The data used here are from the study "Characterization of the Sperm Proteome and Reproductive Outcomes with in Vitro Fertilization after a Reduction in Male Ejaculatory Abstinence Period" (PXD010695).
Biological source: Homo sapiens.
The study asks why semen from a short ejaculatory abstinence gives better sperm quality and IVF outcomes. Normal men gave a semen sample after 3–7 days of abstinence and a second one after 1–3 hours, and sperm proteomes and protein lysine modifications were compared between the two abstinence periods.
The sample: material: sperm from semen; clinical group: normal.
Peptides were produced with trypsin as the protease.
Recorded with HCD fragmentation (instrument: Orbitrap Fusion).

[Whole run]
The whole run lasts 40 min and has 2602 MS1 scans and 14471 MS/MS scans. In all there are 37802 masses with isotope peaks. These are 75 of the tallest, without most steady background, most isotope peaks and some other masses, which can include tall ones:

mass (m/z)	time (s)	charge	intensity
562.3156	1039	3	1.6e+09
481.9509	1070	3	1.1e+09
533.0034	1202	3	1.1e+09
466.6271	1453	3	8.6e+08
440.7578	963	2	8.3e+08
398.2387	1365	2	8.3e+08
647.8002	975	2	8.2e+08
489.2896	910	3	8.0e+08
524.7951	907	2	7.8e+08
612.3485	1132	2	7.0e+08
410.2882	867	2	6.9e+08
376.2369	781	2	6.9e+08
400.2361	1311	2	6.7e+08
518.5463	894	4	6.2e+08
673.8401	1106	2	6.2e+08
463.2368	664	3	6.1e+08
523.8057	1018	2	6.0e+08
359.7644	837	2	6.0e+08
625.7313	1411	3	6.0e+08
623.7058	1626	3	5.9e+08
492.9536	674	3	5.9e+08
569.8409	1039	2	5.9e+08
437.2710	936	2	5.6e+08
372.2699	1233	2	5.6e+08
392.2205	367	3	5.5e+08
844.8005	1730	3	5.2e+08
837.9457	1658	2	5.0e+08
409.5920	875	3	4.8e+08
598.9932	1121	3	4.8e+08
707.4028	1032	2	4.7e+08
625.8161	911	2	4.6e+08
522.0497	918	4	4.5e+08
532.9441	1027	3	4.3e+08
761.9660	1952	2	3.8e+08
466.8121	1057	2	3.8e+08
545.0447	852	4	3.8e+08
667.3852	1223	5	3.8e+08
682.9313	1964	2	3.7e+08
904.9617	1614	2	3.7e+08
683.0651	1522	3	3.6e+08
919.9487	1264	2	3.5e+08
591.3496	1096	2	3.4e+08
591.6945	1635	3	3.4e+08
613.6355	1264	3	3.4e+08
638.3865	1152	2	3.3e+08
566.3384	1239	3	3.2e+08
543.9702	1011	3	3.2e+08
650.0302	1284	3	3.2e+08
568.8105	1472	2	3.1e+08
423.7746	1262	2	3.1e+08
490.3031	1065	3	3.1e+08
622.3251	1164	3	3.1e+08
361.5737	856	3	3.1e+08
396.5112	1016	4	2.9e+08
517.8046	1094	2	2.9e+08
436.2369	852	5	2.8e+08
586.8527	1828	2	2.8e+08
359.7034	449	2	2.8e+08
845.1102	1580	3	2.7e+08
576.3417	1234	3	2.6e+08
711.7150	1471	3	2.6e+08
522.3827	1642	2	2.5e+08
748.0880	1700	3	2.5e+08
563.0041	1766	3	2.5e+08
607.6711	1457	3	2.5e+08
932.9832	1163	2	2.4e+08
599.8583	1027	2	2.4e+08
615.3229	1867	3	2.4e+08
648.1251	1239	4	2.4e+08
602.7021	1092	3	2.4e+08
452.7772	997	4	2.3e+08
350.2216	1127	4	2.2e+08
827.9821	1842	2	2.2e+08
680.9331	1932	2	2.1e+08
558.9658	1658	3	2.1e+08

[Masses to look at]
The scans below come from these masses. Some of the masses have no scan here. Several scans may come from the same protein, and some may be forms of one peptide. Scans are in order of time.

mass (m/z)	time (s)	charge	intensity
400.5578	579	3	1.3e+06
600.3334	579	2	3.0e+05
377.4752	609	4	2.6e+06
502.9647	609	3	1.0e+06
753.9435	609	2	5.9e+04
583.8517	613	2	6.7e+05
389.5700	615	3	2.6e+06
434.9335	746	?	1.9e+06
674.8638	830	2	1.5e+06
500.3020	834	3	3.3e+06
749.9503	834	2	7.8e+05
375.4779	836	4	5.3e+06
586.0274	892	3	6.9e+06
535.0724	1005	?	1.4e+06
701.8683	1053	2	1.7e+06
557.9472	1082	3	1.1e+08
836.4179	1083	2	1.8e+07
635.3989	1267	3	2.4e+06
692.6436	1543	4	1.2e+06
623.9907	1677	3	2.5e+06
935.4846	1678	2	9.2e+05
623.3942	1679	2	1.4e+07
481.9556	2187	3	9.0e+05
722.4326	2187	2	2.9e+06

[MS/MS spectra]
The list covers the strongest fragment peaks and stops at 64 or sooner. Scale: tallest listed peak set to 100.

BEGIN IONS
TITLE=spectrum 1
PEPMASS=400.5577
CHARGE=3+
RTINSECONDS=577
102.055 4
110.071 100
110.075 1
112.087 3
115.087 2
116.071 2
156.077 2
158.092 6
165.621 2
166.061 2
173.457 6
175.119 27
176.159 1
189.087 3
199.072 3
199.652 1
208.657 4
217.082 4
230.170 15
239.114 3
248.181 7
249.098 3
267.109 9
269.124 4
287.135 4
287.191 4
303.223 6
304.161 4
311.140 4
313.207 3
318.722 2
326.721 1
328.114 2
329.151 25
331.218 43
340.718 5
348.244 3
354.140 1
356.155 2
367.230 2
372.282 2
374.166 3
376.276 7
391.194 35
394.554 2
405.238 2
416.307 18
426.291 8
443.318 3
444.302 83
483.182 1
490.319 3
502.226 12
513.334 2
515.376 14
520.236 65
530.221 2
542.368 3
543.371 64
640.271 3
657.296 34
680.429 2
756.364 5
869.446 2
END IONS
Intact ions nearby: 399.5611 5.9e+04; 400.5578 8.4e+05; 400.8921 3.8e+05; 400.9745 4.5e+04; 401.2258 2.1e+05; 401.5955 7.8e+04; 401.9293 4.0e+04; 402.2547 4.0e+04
Candidate sequences:
1. [+229.1629]-TIVHESER (0.99)
Assigned peaks: 102.055 is immonium E, 110.071 is immonium H, 112.087 is immonium R-NH3, 158.092 is y1-NH3+, 175.119 is y1+, 189.087 is int ES-CO, 199.072 is int ES-H2O, 217.082 is int ES, 230.170 is whole tag, 239.114 is int HE-CO, 249.098 is int HE-H2O, 267.109 is int HE, 287.135 is y2-NH3+, 303.223 is a1+, 304.161 is y2+, 329.151 is y5++, 331.218 is b1+, 340.718 is b4++, 354.140 is int HES, 374.166 is y3-NH3+, 391.194 is y3+, 394.554 is parent-H2O+++, 405.238 is b5++, 416.307 is a2+, 426.291 is b2-H2O+, 444.302 is b2+, 483.182 is int HESE, 502.226 is y4-H2O+, 515.376 is a3+, 520.236 is y4+, 543.371 is b3+, 640.271 is y5-NH3+, 657.296 is y5+, 680.429 is b4+, 756.364 is y6+, 869.446 is y7+

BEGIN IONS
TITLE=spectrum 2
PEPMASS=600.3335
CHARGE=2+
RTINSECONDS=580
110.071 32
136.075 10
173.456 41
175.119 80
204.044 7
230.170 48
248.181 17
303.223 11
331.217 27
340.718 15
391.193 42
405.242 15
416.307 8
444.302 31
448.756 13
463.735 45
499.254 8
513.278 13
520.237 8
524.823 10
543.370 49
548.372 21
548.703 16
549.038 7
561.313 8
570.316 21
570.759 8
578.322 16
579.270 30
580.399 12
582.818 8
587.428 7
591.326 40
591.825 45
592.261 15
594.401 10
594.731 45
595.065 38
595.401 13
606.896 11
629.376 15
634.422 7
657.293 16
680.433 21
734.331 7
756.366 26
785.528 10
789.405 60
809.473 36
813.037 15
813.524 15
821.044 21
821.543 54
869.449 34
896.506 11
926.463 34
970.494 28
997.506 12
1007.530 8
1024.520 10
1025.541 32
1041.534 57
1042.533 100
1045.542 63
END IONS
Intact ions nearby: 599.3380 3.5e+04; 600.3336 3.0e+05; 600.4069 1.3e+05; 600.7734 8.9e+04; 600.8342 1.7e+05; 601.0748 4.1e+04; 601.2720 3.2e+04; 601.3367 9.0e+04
Same neutral mass as scan 1, in a different charge state and at about the same time. Shared peaks include that scan's b4++, b5++, y1+, y3+, y4+, y5+, y6+ and y7+.
Candidate sequences:
1. [+229.1629]-TIVHESER (0.99)
Assigned peaks: 110.071 is immonium H, 175.119 is y1+, 230.170 is whole tag, 303.223 is a1+, 331.217 is b1+, 340.718 is b4++, 391.193 is y3+, 405.242 is b5++, 416.307 is a2+, 444.302 is b2+, 448.756 is b6++, 513.278 is b7++, 520.237 is y4+, 543.370 is b3+, 591.326 is parent-H2O++, 591.825 is parent-NH3++, 657.293 is y5+, 680.433 is b4+, 756.366 is y6+, 809.473 is b5+, 869.449 is y7+, 896.506 is b6+, 1007.530 is b7-H2O+, 1025.541 is b7+

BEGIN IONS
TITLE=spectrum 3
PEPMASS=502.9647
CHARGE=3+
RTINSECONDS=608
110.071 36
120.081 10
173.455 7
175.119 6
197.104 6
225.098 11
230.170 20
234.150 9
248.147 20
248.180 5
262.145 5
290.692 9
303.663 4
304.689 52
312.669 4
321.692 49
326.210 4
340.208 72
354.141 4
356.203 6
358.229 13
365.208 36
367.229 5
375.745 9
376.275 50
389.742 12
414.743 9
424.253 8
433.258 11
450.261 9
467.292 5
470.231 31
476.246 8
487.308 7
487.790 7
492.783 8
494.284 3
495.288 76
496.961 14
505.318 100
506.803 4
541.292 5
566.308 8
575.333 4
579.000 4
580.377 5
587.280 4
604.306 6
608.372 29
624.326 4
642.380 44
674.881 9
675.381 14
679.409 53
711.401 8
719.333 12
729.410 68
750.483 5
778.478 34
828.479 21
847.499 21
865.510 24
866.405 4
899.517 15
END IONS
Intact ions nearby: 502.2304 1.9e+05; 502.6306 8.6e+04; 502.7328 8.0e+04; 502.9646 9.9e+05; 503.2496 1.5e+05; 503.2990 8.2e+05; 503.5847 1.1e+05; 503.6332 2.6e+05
Candidate sequences:
1. [+229.1629]-QHLAVSHEK[+229.1629] (0.99)
Assigned peaks: 110.071 is immonium H, 197.104 is int SH-CO, 225.098 is int SH, 230.170 is whole tag, 248.147 is b2++, 304.689 is b3++, 321.692 is y3++, 340.208 is b4++, 354.141 is int SHE, 356.203 is y4-H2O++, 358.229 is b1+, 365.208 is y4++, 376.275 is y1+, 389.742 is b5++, 414.743 is y5++, 424.253 is b6-H2O++, 433.258 is b6++, 450.261 is y6++, 467.292 is a2+, 487.308 is y2-H2O+, 492.783 is b7-H2O++, 495.288 is b2+, 496.961 is parent-H2O+++, 505.318 is y2+, 506.803 is y7++, 566.308 is b8++, 575.333 is y8++, 580.377 is a3+, 608.372 is b3+, 642.380 is y3+, 679.409 is b4+, 711.401 is y4-H2O+, 729.410 is y4+, 750.483 is a5+, 778.478 is b5+, 828.479 is y5+, 847.499 is b6-H2O+, 865.510 is b6+, 899.517 is y6+

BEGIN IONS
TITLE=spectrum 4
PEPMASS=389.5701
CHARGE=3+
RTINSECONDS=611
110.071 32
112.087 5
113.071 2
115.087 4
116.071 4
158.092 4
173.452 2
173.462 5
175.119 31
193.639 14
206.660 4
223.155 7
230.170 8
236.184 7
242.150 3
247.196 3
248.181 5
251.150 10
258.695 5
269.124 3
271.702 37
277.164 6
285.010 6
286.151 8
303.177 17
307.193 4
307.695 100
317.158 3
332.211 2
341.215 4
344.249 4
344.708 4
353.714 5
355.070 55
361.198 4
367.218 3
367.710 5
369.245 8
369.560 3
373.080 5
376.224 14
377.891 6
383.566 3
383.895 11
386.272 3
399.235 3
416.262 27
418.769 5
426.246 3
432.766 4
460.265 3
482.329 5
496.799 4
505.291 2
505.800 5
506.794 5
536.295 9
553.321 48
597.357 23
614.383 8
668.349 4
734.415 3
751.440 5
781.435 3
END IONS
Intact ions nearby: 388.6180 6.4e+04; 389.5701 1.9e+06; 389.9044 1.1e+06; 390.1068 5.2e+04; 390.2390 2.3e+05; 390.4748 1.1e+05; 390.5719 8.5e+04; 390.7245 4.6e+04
Candidate sequences:
1. [+229.1629]-RLDHLQR (0.99)
Assigned peaks: 110.071 is immonium H, 112.087 is immonium R-NH3, 158.092 is y1-NH3+, 175.119 is y1+, 193.639 is b1++, 223.155 is int HL-CO, 230.170 is whole tag, 242.150 is int LQ, 251.150 is int HL, 277.164 is y4++, 286.151 is y2-NH3+, 303.177 is y2+, 307.695 is b3++, 367.218 is b4-H2O++, 367.710 is b4-NH3++, 376.224 is b4++, 383.566 is parent-H2O+++, 383.895 is parent-NH3+++, 386.272 is b1+, 399.235 is y3-NH3+, 416.262 is y3+, 432.766 is b5++, 482.329 is b2-NH3+, 496.799 is b6++, 536.295 is y4-NH3+, 553.321 is y4+, 597.357 is b3-NH3+, 614.383 is b3+, 668.349 is y5+, 734.415 is b4-NH3+, 751.440 is b4+, 781.435 is y6+

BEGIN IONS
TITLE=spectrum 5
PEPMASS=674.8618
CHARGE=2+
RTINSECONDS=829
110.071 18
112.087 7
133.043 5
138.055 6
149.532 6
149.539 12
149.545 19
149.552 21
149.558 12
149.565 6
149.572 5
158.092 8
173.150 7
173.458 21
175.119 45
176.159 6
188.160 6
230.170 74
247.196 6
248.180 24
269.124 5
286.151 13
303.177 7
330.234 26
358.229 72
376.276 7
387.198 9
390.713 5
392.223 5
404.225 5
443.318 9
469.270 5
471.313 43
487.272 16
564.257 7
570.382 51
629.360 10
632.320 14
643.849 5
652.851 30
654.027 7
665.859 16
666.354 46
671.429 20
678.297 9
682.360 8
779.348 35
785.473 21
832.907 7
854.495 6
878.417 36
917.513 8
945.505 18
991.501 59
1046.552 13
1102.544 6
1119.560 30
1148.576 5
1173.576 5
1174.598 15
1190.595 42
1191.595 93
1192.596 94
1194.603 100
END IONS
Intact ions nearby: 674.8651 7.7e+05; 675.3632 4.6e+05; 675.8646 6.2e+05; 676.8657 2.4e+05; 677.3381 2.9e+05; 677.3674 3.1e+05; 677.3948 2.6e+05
Candidate sequences:
1. [+229.1629]-QLVTNC[+57.0215]TQR (0.99)
Assigned peaks: 112.087 is immonium R-NH3, 133.043 is immonium C(cam), 158.092 is y1-NH3+, 175.119 is y1+, 230.170 is whole tag, 286.151 is y2-NH3+, 303.177 is y2+, 330.234 is a1+, 358.229 is b1+, 387.198 is y3-NH3+, 404.225 is y3+, 443.318 is a2+, 471.313 is b2+, 564.257 is y4+, 570.382 is b3+, 665.859 is parent-H2O++, 666.354 is parent-NH3++, 671.429 is b4+, 678.297 is y5+, 779.348 is y6+, 785.473 is b5+, 878.417 is y7+, 917.513 is a6+, 945.505 is b6+, 991.501 is y8+, 1046.552 is b7+

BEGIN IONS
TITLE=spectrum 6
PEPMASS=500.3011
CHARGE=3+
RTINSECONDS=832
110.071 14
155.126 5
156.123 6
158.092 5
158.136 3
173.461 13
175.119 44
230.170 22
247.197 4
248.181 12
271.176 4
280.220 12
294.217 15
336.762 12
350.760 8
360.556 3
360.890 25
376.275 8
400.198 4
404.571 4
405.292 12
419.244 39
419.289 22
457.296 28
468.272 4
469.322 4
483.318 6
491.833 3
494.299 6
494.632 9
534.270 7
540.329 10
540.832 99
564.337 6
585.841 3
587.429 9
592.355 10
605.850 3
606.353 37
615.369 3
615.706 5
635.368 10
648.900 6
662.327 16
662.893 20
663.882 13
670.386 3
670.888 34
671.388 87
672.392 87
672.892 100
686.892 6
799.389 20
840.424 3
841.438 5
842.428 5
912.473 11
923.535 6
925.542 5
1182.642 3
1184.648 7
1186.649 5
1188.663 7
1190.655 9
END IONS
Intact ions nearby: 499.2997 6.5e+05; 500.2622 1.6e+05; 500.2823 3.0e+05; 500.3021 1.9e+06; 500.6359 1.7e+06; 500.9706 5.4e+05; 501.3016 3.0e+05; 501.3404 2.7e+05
Candidate sequences:
1. [+229.1629]-K[+229.1629]IHQDMIR (0.99)
Assigned peaks: 110.071 is immonium H, 158.092 is y1-NH3+, 175.119 is y1+, 230.170 is whole tag, 271.176 is y2-NH3+, 294.217 is b1++, 350.760 is b2++, 400.198 is y6++, 419.244 is y3+, 419.289 is b3++, 483.318 is b4++, 494.299 is parent-H2O+++, 494.632 is parent-NH3+++, 534.270 is y4+, 540.832 is b5++, 587.429 is b1+, 606.353 is b6++, 662.327 is y5+, 662.893 is b7++, 799.389 is y6+, 912.473 is y7+

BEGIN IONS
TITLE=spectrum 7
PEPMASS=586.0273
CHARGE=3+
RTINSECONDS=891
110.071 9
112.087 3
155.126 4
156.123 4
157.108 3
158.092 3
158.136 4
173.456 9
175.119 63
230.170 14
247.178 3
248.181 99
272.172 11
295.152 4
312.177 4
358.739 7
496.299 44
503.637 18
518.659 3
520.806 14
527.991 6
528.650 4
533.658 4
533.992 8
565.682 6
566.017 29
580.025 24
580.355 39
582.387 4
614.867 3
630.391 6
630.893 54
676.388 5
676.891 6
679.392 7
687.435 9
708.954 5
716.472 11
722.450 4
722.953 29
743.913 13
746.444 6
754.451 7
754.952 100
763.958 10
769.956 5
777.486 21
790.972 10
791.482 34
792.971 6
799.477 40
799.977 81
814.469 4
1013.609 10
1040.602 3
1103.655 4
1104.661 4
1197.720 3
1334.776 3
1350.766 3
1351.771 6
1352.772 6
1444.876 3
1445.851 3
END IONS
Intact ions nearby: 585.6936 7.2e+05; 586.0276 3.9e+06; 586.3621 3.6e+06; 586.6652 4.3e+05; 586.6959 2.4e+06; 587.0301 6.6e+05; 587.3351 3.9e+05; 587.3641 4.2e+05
Candidate sequences: not identified

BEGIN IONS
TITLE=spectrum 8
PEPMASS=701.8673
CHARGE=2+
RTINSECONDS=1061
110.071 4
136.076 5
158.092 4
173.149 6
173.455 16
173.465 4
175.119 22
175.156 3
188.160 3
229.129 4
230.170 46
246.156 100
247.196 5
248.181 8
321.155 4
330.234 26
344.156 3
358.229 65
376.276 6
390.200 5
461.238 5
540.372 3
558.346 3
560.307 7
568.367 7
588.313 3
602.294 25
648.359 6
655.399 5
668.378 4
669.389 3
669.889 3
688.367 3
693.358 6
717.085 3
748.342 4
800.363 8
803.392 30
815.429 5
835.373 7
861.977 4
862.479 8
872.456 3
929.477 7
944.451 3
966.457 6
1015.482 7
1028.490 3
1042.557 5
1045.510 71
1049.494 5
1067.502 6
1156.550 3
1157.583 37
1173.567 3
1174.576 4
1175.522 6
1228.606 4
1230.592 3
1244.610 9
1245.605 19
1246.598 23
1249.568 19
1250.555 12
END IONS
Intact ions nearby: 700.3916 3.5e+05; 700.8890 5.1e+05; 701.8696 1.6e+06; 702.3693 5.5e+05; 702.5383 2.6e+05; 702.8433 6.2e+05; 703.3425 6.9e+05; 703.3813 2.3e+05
Candidate sequences:
1. [+229.1629]-QPLSC[+57.0215]GGLDAR (0.99)
Assigned peaks: 158.092 is y1-NH3+, 175.119 is y1+, 229.129 is y2-NH3+, 230.170 is whole tag, 246.156 is y2+, 330.234 is a1+, 344.156 is y3-NH3+, 358.229 is b1+, 540.372 is a3+, 568.367 is b3+, 588.313 is y6+, 655.399 is b4+, 693.358 is parent-NH3++, 748.342 is y7+, 815.429 is b5+, 835.373 is y8+, 872.456 is b6+, 929.477 is b7+, 1028.490 is y10-NH3+, 1042.557 is b8+, 1045.510 is y10+, 1157.583 is b9+

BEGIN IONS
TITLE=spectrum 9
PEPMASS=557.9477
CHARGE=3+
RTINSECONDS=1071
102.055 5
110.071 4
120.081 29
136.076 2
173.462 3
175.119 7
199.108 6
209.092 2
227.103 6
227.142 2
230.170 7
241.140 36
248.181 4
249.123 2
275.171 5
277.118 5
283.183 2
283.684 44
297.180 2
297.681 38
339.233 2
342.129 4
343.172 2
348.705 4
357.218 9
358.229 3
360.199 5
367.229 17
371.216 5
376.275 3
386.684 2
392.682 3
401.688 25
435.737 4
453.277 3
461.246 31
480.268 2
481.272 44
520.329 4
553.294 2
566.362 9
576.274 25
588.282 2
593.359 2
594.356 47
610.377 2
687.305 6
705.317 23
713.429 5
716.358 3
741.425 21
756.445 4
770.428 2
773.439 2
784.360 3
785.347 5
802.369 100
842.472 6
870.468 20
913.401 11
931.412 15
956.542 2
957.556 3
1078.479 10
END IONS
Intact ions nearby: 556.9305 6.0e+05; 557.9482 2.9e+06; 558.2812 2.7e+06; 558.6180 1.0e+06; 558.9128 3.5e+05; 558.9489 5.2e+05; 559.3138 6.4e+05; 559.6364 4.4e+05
Candidate sequences:
1. [+229.1629]-HNLFEPEDTGQR (0.99)
Assigned peaks: 102.055 is immonium E, 110.071 is immonium H, 120.081 is immonium F, 175.119 is y1+, 199.108 is int EP-CO, 209.092 is int EP-H2O, 227.103 is int EP, 230.170 is whole tag, 241.140 is b2++, 249.123 is int FE-CO, 277.118 is int FE, 297.681 is b3++, 339.233 is a1+, 342.129 is int PED, 343.172 is y3-NH3+, 360.199 is y3+, 367.229 is b1+, 371.216 is b4++, 392.682 is y7-H2O++, 401.688 is y7++, 435.737 is b5++, 453.277 is a2+, 461.246 is y4+, 481.272 is b2+, 566.362 is a3+, 576.274 is y5+, 594.356 is b3+, 687.305 is y6-H2O+, 705.317 is y6+, 713.429 is a4+, 741.425 is b4+, 784.360 is y7-H2O+, 785.347 is y7-NH3+, 802.369 is y7+, 842.472 is a5+, 870.468 is b5+, 913.401 is y8-H2O+, 931.412 is y8+, 1078.479 is y9+

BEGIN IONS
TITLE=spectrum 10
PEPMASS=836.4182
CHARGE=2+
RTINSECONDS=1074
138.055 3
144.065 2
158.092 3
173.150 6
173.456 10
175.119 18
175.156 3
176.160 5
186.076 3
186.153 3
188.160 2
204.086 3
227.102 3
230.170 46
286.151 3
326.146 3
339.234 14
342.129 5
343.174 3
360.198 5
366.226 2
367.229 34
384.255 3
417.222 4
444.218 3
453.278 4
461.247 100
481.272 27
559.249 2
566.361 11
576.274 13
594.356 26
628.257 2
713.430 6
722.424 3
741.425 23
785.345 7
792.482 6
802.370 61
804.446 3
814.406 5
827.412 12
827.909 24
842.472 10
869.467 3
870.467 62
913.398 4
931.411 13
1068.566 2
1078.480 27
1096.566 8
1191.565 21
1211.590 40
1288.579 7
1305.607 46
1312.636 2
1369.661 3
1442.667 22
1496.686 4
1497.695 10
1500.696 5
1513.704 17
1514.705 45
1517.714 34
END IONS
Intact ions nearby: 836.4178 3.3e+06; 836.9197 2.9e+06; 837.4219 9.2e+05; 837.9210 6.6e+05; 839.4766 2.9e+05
Same neutral mass as scan 9, in a different charge state and at about the same time. Recurring here: scan 9's b5+, y1+, y3+, y4+, y5+, y7+, y8+ and y9+.
Candidate sequences:
1. [+229.1629]-HNLFEPEDTGQR (0.99)
Assigned peaks: 158.092 is y1-NH3+, 175.119 is y1+, 227.102 is int EP, 230.170 is whole tag, 286.151 is y2-NH3+, 339.234 is a1+, 342.129 is int PED, 343.174 is y3-NH3+, 360.198 is y3+, 367.229 is b1+, 444.218 is y4-NH3+, 453.278 is a2+, 461.247 is y4+, 481.272 is b2+, 559.249 is y5-NH3+, 566.361 is a3+, 576.274 is y5+, 594.356 is b3+, 628.257 is int PEDTGQ, 713.430 is a4+, 741.425 is b4+, 785.345 is y7-NH3+, 802.370 is y7+, 827.412 is parent-H2O++, 827.909 is parent-NH3++, 842.472 is a5+, 870.467 is b5+, 913.398 is y8-H2O+, 931.411 is y8+, 1068.566 is a7+, 1078.480 is y9+, 1096.566 is b7+, 1191.565 is y10+, 1211.590 is b8+, 1288.579 is y11-NH3+, 1305.607 is y11+, 1312.636 is b9+, 1369.661 is b10+

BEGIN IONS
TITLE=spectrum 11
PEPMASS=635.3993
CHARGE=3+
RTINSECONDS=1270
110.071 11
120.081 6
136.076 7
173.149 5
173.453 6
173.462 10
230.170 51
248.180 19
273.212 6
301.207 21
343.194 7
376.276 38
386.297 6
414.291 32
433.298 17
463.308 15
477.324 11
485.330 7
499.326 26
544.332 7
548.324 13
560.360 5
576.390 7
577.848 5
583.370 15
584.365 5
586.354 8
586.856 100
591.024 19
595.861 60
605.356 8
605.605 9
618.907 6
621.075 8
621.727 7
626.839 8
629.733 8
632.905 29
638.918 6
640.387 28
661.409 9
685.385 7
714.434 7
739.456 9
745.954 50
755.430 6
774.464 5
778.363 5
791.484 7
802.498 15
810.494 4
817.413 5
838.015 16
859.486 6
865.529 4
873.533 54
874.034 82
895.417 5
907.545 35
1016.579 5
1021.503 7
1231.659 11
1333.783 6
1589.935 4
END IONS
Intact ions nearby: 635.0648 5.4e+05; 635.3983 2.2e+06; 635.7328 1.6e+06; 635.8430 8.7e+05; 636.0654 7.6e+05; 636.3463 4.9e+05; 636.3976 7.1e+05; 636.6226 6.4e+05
Candidate sequences:
1. [+229.1629]-ALPEK[+229.1629]PAVYTK[+229.1629] (0.99)
Assigned peaks: 136.076 is immonium Y, 230.170 is whole tag, 273.212 is a1+, 301.207 is b1+, 376.276 is y1+, 386.297 is a2+, 414.291 is b2+, 477.324 is y2+, 499.326 is b5++, 583.370 is b7++, 632.905 is b8++, 640.387 is b4+, 714.434 is b9++, 739.456 is y4+, 745.954 is y9++, 802.498 is y10++, 810.494 is y5+, 907.545 is y6+

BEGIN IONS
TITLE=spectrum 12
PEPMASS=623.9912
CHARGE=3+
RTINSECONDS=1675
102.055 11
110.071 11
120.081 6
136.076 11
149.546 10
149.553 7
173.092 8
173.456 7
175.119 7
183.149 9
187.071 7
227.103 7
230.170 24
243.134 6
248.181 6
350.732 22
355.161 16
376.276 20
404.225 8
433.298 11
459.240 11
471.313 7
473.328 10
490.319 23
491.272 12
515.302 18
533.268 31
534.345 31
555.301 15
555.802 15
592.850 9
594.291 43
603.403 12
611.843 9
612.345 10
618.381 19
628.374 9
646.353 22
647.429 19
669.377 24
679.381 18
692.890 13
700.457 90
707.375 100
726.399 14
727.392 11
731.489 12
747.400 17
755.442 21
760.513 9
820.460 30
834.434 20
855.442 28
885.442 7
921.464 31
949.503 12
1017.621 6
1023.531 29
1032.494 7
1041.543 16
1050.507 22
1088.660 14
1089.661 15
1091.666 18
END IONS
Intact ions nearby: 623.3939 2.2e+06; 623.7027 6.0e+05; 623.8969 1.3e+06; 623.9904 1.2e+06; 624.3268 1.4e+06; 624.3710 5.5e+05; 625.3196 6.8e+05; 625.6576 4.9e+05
Candidate sequences:
1. [+229.1629]-C[+57.0215]FGLIESSTLEQTR (0.99)
Assigned peaks: 102.055 is immonium E, 120.081 is immonium F, 175.119 is y1+, 230.170 is whole tag, 404.225 is y3+, 533.268 is y4+, 594.291 is b3+, 646.353 is y5+, 679.381 is a4+, 707.375 is b4+, 747.400 is y6+, 820.460 is b5+, 834.434 is y7+, 921.464 is y8+, 949.503 is b6+, 1032.494 is y9-H2O+, 1050.507 is y9+
Probable second peptide in the scan: [+229.1629]-QLFHPEQLITGK[+229.1629], 3+, precursor 623.71. Ions: 376.276 is y1+, 433.298 is y2+, 471.313 is b2+, 534.345 is y3+, 618.381 is b3+, 647.429 is y4+, 755.442 is b4+, 760.513 is y5+, 1017.621 is y7+

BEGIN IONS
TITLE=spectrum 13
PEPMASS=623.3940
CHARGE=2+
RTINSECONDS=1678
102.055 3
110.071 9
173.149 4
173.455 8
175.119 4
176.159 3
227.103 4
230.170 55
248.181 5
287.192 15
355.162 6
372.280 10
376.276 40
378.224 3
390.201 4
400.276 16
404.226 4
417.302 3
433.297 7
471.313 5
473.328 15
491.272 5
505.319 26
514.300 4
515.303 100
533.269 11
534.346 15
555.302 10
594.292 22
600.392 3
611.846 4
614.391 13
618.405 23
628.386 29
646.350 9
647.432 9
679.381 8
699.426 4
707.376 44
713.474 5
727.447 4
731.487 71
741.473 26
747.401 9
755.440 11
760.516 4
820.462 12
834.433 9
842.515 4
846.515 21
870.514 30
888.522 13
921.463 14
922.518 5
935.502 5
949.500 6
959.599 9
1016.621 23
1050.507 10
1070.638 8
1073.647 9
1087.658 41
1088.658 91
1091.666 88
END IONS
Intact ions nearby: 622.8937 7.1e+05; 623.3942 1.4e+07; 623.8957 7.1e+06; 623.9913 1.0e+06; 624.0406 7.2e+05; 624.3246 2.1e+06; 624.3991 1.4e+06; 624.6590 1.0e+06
Candidate sequences:
1. [+229.1629]-GLDLLEK[+229.1629] (0.45)
2. [+229.1629]-GIDILEK[+229.1629] (0.45)
3. [+229.1629]-GIDLIEK[+229.1629] (0.05)
Assigned peaks for the first candidate: 102.055 is immonium E, 230.170 is whole tag, 287.192 is b1+, 372.280 is a2+, 376.276 is y1+, 400.276 is b2+, 505.319 is y2+, 515.303 is b3+, 600.392 is y3-H2O+, 614.391 is parent-H2O++, 618.405 is y3+, 628.386 is b4+, 713.474 is y4-H2O+, 731.487 is y4+, 741.473 is b5+, 842.515 is a6+, 846.515 is y5+, 870.514 is b6+, 959.599 is y6+
Probable second peptide in the scan: [+229.1629]-C[+57.0215]FGLIESSTLEQTR, 3+, precursor 623.99. Ions: 175.119 is y1+, 404.226 is y3+, 533.269 is y4+, 594.292 is b3+, 646.350 is y5+, 707.376 is b4+, 747.401 is y6+, 820.462 is b5+, 834.433 is y7+, 921.463 is y8+, 949.500 is b6+, 1050.507 is y9+

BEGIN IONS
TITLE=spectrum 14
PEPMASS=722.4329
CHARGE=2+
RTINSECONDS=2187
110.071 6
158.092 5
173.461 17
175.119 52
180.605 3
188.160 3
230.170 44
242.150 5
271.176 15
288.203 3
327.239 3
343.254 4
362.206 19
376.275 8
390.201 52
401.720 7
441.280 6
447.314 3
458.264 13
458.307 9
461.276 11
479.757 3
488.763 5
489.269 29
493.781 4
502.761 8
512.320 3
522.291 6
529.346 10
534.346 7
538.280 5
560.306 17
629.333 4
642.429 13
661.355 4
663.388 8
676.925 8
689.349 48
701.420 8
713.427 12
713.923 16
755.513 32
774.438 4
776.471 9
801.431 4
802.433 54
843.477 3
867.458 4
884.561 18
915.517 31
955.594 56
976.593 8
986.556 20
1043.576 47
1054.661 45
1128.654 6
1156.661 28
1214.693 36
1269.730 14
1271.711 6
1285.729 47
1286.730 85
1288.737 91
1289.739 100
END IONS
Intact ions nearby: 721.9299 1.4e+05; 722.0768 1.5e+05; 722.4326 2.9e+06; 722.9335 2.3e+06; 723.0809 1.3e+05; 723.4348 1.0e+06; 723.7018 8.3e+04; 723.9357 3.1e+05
Candidate sequences:
1. [+229.1629]-C[+57.0215]VAEIIAGLIR (0.99)
Assigned peaks: 158.092 is y1-NH3+, 175.119 is y1+, 230.170 is whole tag, 242.150 is int IAG, 271.176 is y2-NH3+, 288.203 is y2+, 362.206 is a1+, 390.201 is b1+, 441.280 is y4-NH3+, 458.307 is y4+, 461.276 is a2+, 489.269 is b2+, 512.320 is y5-NH3+, 529.346 is y5+, 560.306 is b3+, 642.429 is y6+, 661.355 is a4+, 689.349 is b4+, 713.427 is parent-H2O++, 713.923 is parent-NH3++, 755.513 is y7+, 774.438 is a5+, 802.433 is b5+, 884.561 is y8+, 915.517 is b6+, 955.594 is y9+, 986.556 is b7+, 1043.576 is b8+, 1054.661 is y10+, 1156.661 is b9+

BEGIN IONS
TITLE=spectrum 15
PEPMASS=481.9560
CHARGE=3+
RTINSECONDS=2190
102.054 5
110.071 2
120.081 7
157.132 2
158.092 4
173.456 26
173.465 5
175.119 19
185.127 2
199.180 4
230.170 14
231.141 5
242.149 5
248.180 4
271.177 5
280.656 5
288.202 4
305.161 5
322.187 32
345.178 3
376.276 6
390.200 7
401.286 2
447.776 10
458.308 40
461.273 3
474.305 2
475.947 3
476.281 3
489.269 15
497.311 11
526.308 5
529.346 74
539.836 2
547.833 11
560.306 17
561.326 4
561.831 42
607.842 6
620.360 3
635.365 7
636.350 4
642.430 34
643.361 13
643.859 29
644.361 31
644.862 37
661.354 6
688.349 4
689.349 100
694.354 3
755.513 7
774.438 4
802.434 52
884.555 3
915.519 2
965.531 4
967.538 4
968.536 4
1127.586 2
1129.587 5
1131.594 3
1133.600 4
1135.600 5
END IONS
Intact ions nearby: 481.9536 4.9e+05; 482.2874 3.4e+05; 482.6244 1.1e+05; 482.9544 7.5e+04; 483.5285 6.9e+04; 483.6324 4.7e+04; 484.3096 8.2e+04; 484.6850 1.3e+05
The same neutral mass as scan 14, in a different charge state and at about the same time. The peaks in common include scan 14's b6+, y1+, y2+, y4+, y5+, y6+, y7+ and y8+.
Candidate sequences:
1. [+229.1629]-C[+57.0215]VAEIIAGLIR (0.99)
Assigned peaks: 102.054 is immonium E, 157.132 is int IA-CO, 158.092 is y1-NH3+, 175.119 is y1+, 185.127 is int IA, 230.170 is whole tag, 242.149 is int IAG, 271.177 is y2-NH3+, 288.202 is y2+, 390.200 is b1+, 401.286 is y3+, 458.308 is y4+, 461.273 is a2+, 476.281 is parent-NH3+++, 489.269 is b2+, 529.346 is y5+, 560.306 is b3+, 642.430 is y6+, 661.354 is a4+, 689.349 is b4+, 755.513 is y7+, 774.438 is a5+, 802.434 is b5+, 884.555 is y8+, 915.519 is b6+, 968.536 is b7-H2O+

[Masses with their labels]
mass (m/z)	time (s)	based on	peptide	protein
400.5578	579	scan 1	[+229.1629]-TIVHESER	COPS4
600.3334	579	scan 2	[+229.1629]-TIVHESER	COPS4
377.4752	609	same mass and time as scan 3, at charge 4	[+229.1629]-QHLAVSHEK[+229.1629]	UBR4
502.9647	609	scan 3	[+229.1629]-QHLAVSHEK[+229.1629]	UBR4
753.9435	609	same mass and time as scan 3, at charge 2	[+229.1629]-QHLAVSHEK[+229.1629]	UBR4
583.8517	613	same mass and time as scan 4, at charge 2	[+229.1629]-RLDHLQR	IGBP1
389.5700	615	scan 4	[+229.1629]-RLDHLQR	IGBP1
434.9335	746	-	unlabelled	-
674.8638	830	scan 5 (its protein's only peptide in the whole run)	[+229.1629]-QLVTNC[+57.0215]TQR	GRK6 (rests on one peptide)
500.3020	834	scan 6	[+229.1629]-K[+229.1629]IHQDMIR	PSME4
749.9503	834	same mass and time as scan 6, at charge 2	[+229.1629]-K[+229.1629]IHQDMIR	PSME4
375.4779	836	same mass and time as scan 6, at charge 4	[+229.1629]-K[+229.1629]IHQDMIR	PSME4
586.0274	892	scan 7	unlabelled	-
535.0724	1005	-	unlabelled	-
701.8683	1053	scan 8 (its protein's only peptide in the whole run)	[+229.1629]-QPLSC[+57.0215]GGLDAR	TMEM231 (rests on one peptide)
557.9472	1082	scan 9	[+229.1629]-HNLFEPEDTGQR	KLK2
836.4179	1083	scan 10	[+229.1629]-HNLFEPEDTGQR	KLK2
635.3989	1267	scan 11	[+229.1629]-ALPEK[+229.1629]PAVYTK[+229.1629]	KLK2
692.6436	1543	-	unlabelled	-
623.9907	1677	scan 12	[+229.1629]-C[+57.0215]FGLIESSTLEQTR	PSME4
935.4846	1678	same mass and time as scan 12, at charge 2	[+229.1629]-C[+57.0215]FGLIESSTLEQTR	PSME4
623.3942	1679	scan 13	[+229.1629]-GLDLLEK[+229.1629] (I or L uncertain)	IGBP1 (or a close relative)
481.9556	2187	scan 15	[+229.1629]-C[+57.0215]VAEIIAGLIR	PSME4
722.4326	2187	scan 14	[+229.1629]-C[+57.0215]VAEIIAGLIR	PSME4

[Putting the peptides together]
- Scans 4 and 13: 2 peptides of Immunoglobulin-binding protein 1 (IGBP1, P78318). These scans cover residues 45-51 and 98-104 of its 339 residues. 1 of the peptides could also come from a close relative.
- Scans 6, 12, 14 and 15: 3 peptides of Proteasome activator complex subunit 4 (PSME4, Q14997). These scans cover residues 554-567, 962-969 and 1378-1388 of its 1843 residues.
- Scans 9, 10 and 11: 2 peptides of Kallikrein-2 (KLK2, P20151). These scans cover residues 78-89 and 235-245 of its 261 residues.